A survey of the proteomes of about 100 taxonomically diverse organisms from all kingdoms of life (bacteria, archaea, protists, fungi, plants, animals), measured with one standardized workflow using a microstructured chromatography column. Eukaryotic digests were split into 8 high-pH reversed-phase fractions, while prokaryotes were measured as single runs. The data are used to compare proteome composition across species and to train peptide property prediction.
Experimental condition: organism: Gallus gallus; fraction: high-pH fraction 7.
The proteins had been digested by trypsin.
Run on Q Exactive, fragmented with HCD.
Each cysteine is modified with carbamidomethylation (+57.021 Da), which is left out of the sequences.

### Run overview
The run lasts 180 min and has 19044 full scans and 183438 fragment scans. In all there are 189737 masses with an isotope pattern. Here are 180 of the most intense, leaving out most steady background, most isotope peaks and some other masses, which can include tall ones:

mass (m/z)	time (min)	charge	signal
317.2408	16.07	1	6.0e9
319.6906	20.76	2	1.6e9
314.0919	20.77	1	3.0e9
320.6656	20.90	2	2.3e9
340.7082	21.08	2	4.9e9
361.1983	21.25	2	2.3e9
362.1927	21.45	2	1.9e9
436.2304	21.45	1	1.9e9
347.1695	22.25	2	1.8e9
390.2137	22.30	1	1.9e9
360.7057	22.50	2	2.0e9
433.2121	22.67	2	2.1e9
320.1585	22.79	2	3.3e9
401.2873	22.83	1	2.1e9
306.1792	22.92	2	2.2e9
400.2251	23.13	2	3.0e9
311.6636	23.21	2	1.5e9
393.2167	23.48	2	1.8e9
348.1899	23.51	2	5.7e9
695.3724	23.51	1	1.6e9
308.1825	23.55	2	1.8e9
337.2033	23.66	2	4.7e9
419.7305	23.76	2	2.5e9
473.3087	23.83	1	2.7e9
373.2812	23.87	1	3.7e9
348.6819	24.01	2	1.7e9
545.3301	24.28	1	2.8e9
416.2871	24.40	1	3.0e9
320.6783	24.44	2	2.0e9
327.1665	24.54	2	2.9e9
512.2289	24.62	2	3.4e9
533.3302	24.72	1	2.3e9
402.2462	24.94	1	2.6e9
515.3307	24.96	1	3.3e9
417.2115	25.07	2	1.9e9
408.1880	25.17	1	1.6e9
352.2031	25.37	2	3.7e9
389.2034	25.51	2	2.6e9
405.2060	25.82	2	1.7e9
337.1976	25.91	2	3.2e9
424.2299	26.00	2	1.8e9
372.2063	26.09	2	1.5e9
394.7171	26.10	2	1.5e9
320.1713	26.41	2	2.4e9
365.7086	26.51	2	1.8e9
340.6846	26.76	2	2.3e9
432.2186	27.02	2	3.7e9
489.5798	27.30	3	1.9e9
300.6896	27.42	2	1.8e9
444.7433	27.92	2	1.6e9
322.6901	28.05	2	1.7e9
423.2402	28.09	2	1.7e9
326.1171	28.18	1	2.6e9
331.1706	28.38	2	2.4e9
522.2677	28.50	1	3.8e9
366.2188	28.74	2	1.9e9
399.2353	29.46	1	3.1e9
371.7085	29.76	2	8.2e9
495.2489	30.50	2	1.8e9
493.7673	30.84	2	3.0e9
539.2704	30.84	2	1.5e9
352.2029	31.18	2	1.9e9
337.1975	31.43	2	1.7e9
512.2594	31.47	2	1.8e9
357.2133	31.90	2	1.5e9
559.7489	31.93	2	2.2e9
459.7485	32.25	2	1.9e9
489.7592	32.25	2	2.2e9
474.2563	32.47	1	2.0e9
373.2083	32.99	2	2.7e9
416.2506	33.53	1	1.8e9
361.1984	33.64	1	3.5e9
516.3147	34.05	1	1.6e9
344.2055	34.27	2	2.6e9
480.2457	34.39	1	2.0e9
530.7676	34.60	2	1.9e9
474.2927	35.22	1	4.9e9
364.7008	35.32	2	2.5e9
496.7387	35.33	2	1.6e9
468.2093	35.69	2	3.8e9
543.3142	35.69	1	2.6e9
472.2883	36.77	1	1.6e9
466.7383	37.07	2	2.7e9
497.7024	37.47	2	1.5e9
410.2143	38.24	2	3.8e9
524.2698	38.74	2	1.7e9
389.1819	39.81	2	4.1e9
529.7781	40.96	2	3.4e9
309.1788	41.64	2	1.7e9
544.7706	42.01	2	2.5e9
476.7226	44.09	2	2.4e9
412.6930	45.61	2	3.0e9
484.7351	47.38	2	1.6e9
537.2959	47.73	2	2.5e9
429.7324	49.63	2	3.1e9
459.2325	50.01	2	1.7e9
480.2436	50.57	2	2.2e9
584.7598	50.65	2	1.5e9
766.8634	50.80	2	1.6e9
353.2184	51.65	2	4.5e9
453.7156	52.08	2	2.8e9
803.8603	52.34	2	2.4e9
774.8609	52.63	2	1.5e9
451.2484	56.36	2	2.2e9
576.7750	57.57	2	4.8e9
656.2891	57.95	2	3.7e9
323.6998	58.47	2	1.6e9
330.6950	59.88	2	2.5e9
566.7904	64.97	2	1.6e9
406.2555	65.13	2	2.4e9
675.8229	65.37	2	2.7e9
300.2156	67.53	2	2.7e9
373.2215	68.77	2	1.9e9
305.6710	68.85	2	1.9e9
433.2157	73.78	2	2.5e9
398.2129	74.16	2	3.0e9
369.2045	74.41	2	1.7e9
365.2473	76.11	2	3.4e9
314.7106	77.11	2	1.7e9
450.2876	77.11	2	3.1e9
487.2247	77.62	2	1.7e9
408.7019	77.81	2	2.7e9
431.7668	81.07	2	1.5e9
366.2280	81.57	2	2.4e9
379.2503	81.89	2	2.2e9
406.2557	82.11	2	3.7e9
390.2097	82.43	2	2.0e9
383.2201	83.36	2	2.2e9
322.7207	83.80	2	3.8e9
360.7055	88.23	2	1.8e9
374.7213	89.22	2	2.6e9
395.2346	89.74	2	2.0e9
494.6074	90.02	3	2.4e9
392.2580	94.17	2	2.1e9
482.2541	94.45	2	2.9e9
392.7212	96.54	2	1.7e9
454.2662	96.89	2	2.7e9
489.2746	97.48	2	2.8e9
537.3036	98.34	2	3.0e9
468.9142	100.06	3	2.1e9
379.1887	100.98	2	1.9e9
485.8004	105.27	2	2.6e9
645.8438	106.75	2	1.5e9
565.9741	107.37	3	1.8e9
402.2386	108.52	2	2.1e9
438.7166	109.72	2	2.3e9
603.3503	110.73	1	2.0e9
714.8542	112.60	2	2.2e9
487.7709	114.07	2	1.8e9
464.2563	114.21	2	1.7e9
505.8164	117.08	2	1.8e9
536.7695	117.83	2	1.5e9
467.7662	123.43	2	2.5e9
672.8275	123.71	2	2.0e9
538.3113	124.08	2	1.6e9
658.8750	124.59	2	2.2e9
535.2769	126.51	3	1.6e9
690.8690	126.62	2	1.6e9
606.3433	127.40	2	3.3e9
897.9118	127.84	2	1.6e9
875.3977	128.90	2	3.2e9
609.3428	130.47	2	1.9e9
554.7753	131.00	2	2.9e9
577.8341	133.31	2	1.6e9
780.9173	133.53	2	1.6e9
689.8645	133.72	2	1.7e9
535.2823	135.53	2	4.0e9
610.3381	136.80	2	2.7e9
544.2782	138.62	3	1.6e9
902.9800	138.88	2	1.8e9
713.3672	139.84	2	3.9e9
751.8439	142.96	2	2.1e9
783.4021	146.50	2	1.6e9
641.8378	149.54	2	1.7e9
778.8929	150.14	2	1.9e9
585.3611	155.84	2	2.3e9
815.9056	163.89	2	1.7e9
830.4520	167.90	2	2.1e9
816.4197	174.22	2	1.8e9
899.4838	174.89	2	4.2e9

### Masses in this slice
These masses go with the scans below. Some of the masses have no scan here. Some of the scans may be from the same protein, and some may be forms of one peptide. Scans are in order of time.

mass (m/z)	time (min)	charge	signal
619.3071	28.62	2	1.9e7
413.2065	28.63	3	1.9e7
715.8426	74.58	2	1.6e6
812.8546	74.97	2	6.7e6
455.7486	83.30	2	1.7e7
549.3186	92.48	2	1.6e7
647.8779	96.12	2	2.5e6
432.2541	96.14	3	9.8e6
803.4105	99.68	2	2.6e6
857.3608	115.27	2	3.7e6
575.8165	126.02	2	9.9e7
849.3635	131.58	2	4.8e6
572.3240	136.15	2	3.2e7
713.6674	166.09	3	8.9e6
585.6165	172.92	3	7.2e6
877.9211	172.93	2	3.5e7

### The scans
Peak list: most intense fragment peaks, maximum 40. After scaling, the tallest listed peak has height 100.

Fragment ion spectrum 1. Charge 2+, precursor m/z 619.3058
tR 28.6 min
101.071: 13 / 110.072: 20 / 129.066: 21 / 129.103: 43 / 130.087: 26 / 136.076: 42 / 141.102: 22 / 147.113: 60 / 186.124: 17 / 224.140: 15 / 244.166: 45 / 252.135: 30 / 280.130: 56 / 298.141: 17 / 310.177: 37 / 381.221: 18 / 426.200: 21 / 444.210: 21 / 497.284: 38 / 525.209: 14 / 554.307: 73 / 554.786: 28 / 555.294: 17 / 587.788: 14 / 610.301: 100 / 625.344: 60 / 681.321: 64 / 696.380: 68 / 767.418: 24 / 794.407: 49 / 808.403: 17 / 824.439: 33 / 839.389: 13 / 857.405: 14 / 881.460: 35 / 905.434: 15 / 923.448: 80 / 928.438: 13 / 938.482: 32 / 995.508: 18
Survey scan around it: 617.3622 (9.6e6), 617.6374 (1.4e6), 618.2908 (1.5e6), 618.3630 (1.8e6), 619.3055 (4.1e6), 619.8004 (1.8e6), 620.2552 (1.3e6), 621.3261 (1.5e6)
Possible identities:
* GANGGGGAAAGPPGAR: 99%
Annotated peaks: 101.071 -> a2; 129.066 -> b2; 252.135 -> int(GPP); 497.284 -> y5; 525.209 -> b8-NH3; 554.307 -> y6; 610.301 -> precursor-H2O++; 625.344 -> y7; 696.380 -> y8; 767.418 -> y9; 824.439 -> y10; 881.460 -> y11; 938.482 -> y12; 995.508 -> y13

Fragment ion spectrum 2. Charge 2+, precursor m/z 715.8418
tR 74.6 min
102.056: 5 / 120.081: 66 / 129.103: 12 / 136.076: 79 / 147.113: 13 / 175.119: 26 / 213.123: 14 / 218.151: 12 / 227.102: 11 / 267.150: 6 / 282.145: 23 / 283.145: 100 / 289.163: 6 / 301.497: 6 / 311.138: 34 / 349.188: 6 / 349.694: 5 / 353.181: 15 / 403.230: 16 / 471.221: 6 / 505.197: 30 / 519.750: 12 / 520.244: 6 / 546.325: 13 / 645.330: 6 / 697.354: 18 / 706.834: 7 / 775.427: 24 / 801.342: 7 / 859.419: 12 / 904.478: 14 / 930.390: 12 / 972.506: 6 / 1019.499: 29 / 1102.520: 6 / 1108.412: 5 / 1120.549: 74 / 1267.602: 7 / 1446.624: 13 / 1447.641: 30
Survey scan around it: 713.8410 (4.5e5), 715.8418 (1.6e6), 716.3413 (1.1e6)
Possible identities:
* YFTDETQTNLAK: 99%
Annotated peaks: 102.056 -> imm. E; 120.081 -> imm. F; 129.103 -> y1-H2O; 136.076 -> imm. Y; 147.113 -> y1; 218.151 -> y2; 283.145 -> a2; 311.138 -> b2; 546.325 -> y5; 706.834 -> precursor-H2O++; 775.427 -> y7; 904.478 -> y8; 1019.499 -> y9; 1120.549 -> y10; 1267.602 -> y11

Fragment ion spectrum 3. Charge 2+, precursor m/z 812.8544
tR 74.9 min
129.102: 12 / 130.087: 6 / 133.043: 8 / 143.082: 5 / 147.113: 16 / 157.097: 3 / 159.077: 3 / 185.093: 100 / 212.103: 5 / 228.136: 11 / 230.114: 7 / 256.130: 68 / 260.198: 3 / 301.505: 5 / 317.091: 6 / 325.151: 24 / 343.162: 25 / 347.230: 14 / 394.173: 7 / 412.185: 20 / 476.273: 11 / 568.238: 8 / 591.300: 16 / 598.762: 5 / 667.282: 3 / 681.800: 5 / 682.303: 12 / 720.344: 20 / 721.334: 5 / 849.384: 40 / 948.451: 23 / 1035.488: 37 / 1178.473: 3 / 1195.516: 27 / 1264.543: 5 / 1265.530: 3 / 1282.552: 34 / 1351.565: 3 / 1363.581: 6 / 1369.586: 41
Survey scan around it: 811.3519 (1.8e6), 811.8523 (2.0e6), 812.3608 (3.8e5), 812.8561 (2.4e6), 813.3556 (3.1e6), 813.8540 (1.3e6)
Possible identities:
* [Acetyl]-AAASSCSVEEDESLK: 99%
Annotated peaks: 129.102 -> y1-H2O; 130.087 -> y1-NH3; 133.043 -> imm. C(cam); 143.082 -> int(AA); 147.113 -> y1; 157.097 -> a2; 159.077 -> int(AS); 185.093 -> b2; 212.103 -> int(AAS-H2O); 228.136 -> a3; 230.114 -> int(AAS); 256.130 -> b3; 260.198 -> y2; 325.151 -> b4-H2O; 343.162 -> b4; 347.230 -> y3; 412.185 -> b5-H2O; 476.273 -> y4; 591.300 -> y5; 720.344 -> y6; 849.384 -> y7; 948.451 -> y8; 1035.488 -> y9; 1195.516 -> y10; 1264.543 -> y11-H2O; 1265.530 -> y11-NH3; 1282.552 -> y11; 1351.565 -> y12-H2O; 1369.586 -> y12

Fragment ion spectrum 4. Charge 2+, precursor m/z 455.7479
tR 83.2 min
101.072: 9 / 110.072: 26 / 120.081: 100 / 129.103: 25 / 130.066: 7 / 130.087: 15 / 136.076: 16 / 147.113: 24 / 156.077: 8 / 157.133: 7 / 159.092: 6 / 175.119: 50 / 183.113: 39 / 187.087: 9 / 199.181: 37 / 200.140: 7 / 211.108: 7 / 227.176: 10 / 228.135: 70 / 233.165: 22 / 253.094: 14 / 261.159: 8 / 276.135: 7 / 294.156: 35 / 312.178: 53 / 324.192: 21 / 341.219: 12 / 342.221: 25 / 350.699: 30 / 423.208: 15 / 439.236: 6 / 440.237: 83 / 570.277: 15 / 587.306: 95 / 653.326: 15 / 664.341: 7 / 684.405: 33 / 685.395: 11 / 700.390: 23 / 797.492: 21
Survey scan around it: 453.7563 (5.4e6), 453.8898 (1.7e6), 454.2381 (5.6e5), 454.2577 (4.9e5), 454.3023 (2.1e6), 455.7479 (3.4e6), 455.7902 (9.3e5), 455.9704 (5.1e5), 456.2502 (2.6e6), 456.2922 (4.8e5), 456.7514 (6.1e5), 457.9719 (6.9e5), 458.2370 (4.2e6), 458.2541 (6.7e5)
Possible identities:
* [Gln->pyro-Glu]-QVLFQHR: 85%
Annotated peaks: 101.072 -> imm. Q; 110.072 -> imm. H; 120.081 -> imm. F; 175.119 -> y1; 183.113 -> a2; 211.108 -> b2; 233.165 -> int(LF-CO); 261.159 -> int(LF); 276.135 -> int(FQ); 294.156 -> y4++; 312.178 -> y2; 324.192 -> b3; 350.699 -> y5++; 423.208 -> y3-NH3; 440.237 -> y3; 570.277 -> y4-NH3; 587.306 -> y4; 700.390 -> y5

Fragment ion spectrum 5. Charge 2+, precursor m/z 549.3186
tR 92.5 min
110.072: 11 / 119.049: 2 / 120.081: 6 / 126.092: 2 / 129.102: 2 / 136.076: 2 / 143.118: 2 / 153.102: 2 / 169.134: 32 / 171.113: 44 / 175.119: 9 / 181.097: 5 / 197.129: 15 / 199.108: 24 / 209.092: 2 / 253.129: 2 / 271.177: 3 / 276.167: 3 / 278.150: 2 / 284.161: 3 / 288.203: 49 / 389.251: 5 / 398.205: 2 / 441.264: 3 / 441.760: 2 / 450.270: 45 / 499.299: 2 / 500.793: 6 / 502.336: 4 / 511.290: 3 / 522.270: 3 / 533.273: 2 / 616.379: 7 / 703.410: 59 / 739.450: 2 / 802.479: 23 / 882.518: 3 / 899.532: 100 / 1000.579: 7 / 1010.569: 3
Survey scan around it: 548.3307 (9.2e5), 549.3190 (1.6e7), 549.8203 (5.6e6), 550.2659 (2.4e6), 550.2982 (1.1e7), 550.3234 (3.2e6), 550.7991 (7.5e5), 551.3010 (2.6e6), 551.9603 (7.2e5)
Possible identities:
* PTPVSNLITR: 99%
Annotated peaks: 169.134 -> int(PV-CO); 171.113 -> a2; 175.119 -> y1; 181.097 -> b2-H2O; 197.129 -> int(PV); 199.108 -> b2; 276.167 -> y2; 278.150 -> b3-H2O; 284.161 -> int(PVS); 389.251 -> y3; 398.205 -> int(PVSN); 441.264 -> y8-H2O++; 441.760 -> y8-NH3++; 450.270 -> y8++; 500.793 -> y9++; 502.336 -> y4; 511.290 -> int(PVSNL); 616.379 -> y5; 703.410 -> y6; 802.479 -> y7; 899.532 -> y8; 1000.579 -> y9

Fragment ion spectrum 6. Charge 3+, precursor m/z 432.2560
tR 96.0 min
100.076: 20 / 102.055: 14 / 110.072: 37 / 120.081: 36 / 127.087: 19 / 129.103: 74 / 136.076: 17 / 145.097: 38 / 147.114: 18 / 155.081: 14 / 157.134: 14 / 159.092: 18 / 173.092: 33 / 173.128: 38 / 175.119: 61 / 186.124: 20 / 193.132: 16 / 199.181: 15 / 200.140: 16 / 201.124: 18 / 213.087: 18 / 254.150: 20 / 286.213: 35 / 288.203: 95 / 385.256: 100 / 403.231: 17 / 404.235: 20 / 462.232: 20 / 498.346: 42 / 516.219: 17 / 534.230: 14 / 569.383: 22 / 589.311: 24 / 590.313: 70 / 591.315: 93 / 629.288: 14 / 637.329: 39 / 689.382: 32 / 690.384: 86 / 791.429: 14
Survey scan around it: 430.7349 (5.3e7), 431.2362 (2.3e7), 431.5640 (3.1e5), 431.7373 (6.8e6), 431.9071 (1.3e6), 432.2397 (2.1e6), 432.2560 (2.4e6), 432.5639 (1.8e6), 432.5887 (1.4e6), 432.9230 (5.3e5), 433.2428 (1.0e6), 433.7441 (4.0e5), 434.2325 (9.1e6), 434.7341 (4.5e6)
Possible identities:
* GKPDLNTALPIR: 98%
Annotated peaks: 175.119 -> y1; 186.124 -> b2; 193.132 -> y3++; 288.203 -> y2; 385.256 -> y3; 569.383 -> y5

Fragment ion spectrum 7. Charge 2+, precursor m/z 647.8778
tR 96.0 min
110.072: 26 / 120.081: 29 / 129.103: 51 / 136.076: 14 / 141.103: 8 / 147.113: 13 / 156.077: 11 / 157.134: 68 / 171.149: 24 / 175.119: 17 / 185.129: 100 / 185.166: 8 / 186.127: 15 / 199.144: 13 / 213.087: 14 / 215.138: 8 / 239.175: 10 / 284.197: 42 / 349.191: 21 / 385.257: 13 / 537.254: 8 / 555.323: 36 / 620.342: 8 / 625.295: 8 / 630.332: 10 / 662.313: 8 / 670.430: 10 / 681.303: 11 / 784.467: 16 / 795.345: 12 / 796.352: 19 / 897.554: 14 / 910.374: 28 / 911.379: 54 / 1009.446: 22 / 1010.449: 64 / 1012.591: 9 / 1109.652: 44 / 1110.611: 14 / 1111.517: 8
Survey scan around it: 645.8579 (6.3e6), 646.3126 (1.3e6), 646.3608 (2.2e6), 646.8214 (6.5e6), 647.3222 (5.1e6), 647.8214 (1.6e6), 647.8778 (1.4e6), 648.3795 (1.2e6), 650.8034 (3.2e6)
Same neutral mass as scan 6, at another charge and at about the same time. Shared peaks include scan 6's b2, y1 and y3.
Possible identities:
* GKPDLNTALPIR: 99%
Annotated peaks: 175.119 -> y1; 186.127 -> b2; 385.257 -> y3; 555.323 -> y10++; 670.430 -> y6; 784.467 -> y7; 897.554 -> y8; 1012.591 -> y9; 1109.652 -> y10

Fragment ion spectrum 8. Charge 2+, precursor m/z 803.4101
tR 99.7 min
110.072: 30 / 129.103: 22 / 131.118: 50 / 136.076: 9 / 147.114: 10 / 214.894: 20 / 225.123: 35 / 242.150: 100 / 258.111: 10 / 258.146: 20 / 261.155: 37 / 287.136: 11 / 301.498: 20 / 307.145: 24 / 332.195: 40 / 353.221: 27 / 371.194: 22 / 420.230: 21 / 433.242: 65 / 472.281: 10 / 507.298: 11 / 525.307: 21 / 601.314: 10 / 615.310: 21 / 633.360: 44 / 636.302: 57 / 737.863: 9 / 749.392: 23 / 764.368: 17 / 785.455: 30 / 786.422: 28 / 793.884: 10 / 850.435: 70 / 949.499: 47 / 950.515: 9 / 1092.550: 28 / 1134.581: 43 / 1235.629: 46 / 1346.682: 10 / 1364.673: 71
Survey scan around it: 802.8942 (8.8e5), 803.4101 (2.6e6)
Possible identities:
* LQETGQVTISELCK: 99%
Annotated peaks: 129.103 -> y1-H2O; 147.114 -> y1; 225.123 -> b2-NH3; 242.150 -> b2; 258.111 -> int(QE); 287.136 -> int(TGQ); 307.145 -> y2; 371.194 -> b3; 420.230 -> y3; 636.302 -> y5; 737.863 -> y13-H2O++; 749.392 -> y6; 850.435 -> y7; 949.499 -> y8; 1134.581 -> y10; 1235.629 -> y11; 1346.682 -> y12-H2O; 1364.673 -> y12

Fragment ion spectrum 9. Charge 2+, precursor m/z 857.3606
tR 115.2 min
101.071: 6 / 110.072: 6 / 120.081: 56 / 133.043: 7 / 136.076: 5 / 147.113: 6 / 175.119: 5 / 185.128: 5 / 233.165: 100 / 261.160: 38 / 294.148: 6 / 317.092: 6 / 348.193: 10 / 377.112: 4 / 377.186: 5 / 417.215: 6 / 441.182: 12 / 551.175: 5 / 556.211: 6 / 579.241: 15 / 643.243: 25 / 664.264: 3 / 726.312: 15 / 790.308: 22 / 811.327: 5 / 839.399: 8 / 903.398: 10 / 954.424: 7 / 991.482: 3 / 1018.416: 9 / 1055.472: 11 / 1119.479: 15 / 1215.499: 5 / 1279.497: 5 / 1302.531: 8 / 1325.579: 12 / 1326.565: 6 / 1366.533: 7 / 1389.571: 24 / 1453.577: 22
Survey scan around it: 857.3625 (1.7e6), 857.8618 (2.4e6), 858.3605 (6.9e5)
Possible identities:
* FISSCTDLFSDM[Oxidation]M[Oxidation]K: 99%
Annotated peaks: 120.081 -> imm. F; 133.043 -> imm. C(cam); 147.113 -> y1; 233.165 -> a2; 261.160 -> b2; 294.148 -> y2; 348.193 -> b3; 377.112 -> int(CTD); 377.186 -> y3-CH4SO; 417.215 -> b4-H2O; 441.182 -> y3; 556.211 -> y4; 579.241 -> y5-CH4SO; 643.243 -> y5; 726.312 -> y6-CH4SO; 790.308 -> y6; 811.327 -> b7; 839.399 -> y7-CH4SO; 903.398 -> y7; 954.424 -> y8-CH4SO; 1018.416 -> y8; 1055.472 -> y9-CH4SO; 1119.479 -> y9; 1215.499 -> y10-CH4SO; 1279.497 -> y10; 1302.531 -> y11-CH4SO; 1366.533 -> y11; 1389.571 -> y12-CH4SO; 1453.577 -> y12

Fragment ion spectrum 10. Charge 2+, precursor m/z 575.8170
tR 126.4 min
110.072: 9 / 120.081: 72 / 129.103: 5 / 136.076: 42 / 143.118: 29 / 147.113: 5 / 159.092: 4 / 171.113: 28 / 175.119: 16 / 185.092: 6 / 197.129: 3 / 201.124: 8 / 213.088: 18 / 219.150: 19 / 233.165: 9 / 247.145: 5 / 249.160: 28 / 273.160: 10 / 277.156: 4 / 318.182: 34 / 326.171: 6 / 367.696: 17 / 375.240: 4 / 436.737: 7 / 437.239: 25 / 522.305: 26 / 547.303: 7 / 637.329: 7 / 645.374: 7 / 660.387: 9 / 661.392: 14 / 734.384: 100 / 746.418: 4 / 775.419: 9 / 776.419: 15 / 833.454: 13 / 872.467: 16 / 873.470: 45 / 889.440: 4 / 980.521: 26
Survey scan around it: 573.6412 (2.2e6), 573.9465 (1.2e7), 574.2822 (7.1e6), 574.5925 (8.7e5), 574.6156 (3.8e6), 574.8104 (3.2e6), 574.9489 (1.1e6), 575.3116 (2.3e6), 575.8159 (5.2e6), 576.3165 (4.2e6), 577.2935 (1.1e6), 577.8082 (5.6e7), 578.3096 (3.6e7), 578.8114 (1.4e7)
Possible identities:
* AVFVPDIYAR: 99%
Annotated peaks: 120.081 -> imm. F; 136.076 -> imm. Y; 143.118 -> a2; 171.113 -> b2; 175.119 -> y1; 185.092 -> int(PD-CO); 197.129 -> int(VP); 213.088 -> int(PD); 219.150 -> int(VF-CO); 247.145 -> int(VF); 249.160 -> int(IY-CO); 277.156 -> int(IY); 318.182 -> b3; 326.171 -> int(PDI); 367.696 -> y6++; 522.305 -> y4; 637.329 -> y5; 734.384 -> y6; 833.454 -> y7; 980.521 -> y8

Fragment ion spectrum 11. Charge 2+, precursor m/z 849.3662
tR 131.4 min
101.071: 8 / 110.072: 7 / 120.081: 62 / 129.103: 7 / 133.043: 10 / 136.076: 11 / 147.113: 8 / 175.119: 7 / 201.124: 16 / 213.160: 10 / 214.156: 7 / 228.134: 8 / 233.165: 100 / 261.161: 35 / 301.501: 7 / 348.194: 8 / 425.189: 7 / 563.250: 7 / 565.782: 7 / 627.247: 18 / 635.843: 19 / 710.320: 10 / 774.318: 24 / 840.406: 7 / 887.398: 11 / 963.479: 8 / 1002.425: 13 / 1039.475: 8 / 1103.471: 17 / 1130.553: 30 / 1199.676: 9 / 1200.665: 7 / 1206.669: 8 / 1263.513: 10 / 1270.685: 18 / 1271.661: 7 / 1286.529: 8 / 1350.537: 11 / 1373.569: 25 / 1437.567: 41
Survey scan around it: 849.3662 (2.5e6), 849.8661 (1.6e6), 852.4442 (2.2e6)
Relative to scan 9, the neutral mass is about 15.99 Da lighter. Recurring here: that scan's b2, b3 and y1. Shifted by that mass: that scan's y3 to 425.189, y5 to 627.247, y6 to 774.318, y7 to 887.398, y8 to 1002.425.
Possible identities:
* FISSCTDLFSDMM[Oxidation]K: 50%
* FISSCTDLFSDM[Oxidation]MK: 50%
Annotated peaks for the first candidate: 120.081 -> imm. F; 129.103 -> y1-H2O; 133.043 -> imm. C(cam); 147.113 -> y1; 201.124 -> int(IS); 233.165 -> a2; 261.161 -> b2; 348.194 -> b3; 425.189 -> y3; 563.250 -> y5-CH4SO; 627.247 -> y5; 710.320 -> y6-CH4SO; 774.318 -> y6; 887.398 -> y7; 1002.425 -> y8; 1039.475 -> y9-CH4SO; 1103.471 -> y9; 1263.513 -> y10; 1350.537 -> y11; 1373.569 -> y12-CH4SO; 1437.567 -> y12

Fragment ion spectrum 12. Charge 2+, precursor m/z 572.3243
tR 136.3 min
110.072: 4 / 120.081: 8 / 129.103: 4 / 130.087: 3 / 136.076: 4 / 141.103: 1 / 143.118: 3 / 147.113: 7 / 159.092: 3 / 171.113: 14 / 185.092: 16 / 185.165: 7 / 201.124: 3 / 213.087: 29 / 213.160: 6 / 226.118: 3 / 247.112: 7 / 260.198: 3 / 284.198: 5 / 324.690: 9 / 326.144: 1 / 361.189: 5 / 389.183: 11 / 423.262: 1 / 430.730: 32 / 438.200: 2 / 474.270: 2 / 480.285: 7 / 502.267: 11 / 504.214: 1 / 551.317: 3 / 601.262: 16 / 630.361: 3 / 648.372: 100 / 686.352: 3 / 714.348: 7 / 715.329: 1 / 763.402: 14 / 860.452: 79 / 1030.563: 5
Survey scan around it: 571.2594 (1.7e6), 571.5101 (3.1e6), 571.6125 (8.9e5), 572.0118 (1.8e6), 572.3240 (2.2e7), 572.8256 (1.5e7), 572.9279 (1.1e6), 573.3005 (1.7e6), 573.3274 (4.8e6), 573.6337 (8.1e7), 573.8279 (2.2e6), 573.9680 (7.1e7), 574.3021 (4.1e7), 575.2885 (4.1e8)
Possible identities:
* LGIPDPAGYIK: 99%
Annotated peaks: 129.103 -> y1-H2O; 130.087 -> y1-NH3; 136.076 -> imm. Y; 143.118 -> a2; 147.113 -> y1; 171.113 -> b2; 185.092 -> int(PD-CO); 213.087 -> int(PD); 226.118 -> int(PAG); 260.198 -> y2; 284.198 -> b3; 324.690 -> y6++; 389.183 -> int(PAGY); 423.262 -> y3; 430.730 -> y8++; 438.200 -> int(PDPAG); 480.285 -> y4; 502.267 -> int(PAGYI); 551.317 -> y5; 601.262 -> int(PDPAGY); 648.372 -> y6; 763.402 -> y7; 860.452 -> y8; 1030.563 -> y10

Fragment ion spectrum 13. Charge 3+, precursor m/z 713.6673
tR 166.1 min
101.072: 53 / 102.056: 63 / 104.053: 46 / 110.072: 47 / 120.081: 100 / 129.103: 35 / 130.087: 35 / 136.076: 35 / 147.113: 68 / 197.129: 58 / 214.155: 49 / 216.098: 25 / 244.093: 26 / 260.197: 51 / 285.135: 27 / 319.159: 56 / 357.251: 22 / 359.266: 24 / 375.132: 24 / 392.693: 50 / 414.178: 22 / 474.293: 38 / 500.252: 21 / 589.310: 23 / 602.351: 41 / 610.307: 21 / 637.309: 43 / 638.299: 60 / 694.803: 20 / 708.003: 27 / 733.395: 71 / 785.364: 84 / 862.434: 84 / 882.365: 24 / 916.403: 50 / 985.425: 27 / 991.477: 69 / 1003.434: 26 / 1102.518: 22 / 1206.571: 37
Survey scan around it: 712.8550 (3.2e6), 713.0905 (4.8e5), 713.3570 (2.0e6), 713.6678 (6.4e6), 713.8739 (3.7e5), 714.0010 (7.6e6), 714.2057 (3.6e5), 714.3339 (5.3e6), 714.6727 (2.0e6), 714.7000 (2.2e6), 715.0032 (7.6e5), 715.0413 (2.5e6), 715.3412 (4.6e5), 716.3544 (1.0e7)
Possible identities:
* QLEFHFMSQEEMQDVLK: 99%
Annotated peaks: 101.072 -> a1; 102.056 -> imm. E; 104.053 -> imm. M; 110.072 -> imm. H; 120.081 -> imm. F; 129.103 -> y1-H2O; 130.087 -> y1-NH3; 147.113 -> y1; 214.155 -> a2; 216.098 -> int(SQ); 244.093 -> int(QD); 260.197 -> y2; 285.135 -> int(FH); 319.159 -> b5-H2O++; 359.266 -> y3; 375.132 -> int(MQD); 392.693 -> b6-H2O++; 414.178 -> int(EFH); 474.293 -> y4; 500.252 -> b4-H2O; 602.351 -> y5; 637.309 -> b5-H2O; 638.299 -> b5-NH3; 694.803 -> b11-H2O++; 733.395 -> y6; 785.364 -> b6-NH3; 862.434 -> y7; 882.365 -> b14-NH3++; 916.403 -> b7-NH3; 991.477 -> y8; 1003.434 -> b8-NH3; 1102.518 -> y9-NH3; 1206.571 -> y10

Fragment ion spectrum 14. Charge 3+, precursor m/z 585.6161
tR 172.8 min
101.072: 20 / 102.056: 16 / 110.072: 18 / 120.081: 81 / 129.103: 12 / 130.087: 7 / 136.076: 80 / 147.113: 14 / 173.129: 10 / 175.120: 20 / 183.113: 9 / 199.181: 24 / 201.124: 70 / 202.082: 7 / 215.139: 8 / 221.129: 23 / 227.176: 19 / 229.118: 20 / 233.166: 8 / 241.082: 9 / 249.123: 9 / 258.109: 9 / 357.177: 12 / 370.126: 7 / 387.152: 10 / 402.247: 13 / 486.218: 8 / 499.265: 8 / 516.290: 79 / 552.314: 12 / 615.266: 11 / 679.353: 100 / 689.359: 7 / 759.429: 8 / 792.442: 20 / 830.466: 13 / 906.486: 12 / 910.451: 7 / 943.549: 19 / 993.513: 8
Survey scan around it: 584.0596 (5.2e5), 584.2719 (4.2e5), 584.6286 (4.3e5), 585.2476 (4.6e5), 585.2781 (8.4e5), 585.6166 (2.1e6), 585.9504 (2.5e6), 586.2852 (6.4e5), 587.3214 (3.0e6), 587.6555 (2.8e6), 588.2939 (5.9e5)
Possible identities:
* DLQEEFSNLYNNIR: 99%
Annotated peaks: 101.072 -> imm. Q; 102.056 -> imm. E; 120.081 -> imm. F; 136.076 -> imm. Y; 175.120 -> y1; 201.124 -> a2; 202.082 -> int(SN); 229.118 -> b2; 258.109 -> int(QE); 357.177 -> b3; 387.152 -> int(QEE); 402.247 -> y3; 486.218 -> b4; 499.265 -> y4-NH3; 516.290 -> y4; 615.266 -> b5; 679.353 -> y5; 792.442 -> y6; 906.486 -> y7; 993.513 -> y8

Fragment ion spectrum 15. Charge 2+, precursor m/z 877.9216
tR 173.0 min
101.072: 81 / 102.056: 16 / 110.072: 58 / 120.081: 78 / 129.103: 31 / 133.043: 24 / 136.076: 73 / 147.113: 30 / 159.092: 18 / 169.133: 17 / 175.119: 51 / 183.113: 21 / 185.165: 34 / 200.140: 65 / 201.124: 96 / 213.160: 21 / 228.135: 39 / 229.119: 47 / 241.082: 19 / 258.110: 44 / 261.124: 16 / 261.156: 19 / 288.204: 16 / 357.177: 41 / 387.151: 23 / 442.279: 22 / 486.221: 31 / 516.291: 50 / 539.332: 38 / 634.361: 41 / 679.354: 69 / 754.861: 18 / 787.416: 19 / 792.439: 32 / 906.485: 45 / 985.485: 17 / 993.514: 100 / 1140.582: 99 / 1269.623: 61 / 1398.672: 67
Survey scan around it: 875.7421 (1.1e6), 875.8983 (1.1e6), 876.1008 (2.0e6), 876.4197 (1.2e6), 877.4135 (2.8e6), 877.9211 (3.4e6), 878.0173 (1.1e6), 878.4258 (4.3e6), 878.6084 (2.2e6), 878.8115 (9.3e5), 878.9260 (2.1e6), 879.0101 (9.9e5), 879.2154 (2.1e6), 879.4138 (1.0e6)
Same neutral mass as scan 14, at another charge and at about the same time. Recurring here: that scan's b3, b4, y1, y4, y5, y6, y7 and y8.
Possible identities:
* DLQEEFSNLYNNIR: 99%
Annotated peaks: 101.072 -> imm. Q; 102.056 -> imm. E; 120.081 -> imm. F; 136.076 -> imm. Y; 175.119 -> y1; 200.140 -> int(NL-CO); 201.124 -> a2; 228.135 -> int(NL); 229.119 -> b2; 258.110 -> int(QE); 288.204 -> y2; 357.177 -> b3; 387.151 -> int(QEE); 486.221 -> b4; 516.291 -> y4; 679.354 -> y5; 754.861 -> y12-H2O++; 792.439 -> y6; 906.485 -> y7; 993.514 -> y8; 1140.582 -> y9; 1269.623 -> y10; 1398.672 -> y11

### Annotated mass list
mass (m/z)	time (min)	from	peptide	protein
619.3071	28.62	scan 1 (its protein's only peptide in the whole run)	GANGGGGAAAGPPGAR	SRF (rests on one peptide)
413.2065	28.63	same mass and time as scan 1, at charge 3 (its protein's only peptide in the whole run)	GANGGGGAAAGPPGAR	SRF (rests on one peptide)
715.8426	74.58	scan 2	YFTDETQTNLAK	UFL1
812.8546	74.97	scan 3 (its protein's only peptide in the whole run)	[Acetyl]-AAASSCSVEEDESLK	PRKAR1B (rests on one peptide)
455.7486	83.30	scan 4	[Gln->pyro-Glu]-QVLFQHR	UFL1
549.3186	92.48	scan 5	PTPVSNLITR	UFL1
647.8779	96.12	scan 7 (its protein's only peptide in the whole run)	GKPDLNTALPIR	MBD2 (rests on one peptide)
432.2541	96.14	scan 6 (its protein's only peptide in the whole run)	GKPDLNTALPIR	MBD2 (rests on one peptide)
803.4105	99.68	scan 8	LQETGQVTISELCK	UFL1
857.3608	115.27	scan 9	FISSCTDLFSDM[Oxidation]M[Oxidation]K	UFL1
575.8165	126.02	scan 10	AVFVPDIYAR	UFL1
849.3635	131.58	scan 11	FISSCTDLFSDMM[Oxidation]K (site uncertain)	UFL1
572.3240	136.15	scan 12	LGIPDPAGYIK	UFL1
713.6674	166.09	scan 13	QLEFHFMSQEEMQDVLK	UFL1
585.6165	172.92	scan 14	DLQEEFSNLYNNIR	UFL1
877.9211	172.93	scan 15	DLQEEFSNLYNNIR	UFL1

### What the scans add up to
- Scans 2, 4, 5, 8, 9, 10, 11, 12, 13, 14 and 15: 9 peptides of E3 UFM1-protein ligase 1 (UFL1, Q5ZMG1). These scans cover residues 131-144, 200-209, 242-251, 275-285, 368-381, 472-488, 539-552, 560-571 and 663-669 of its 789 residues.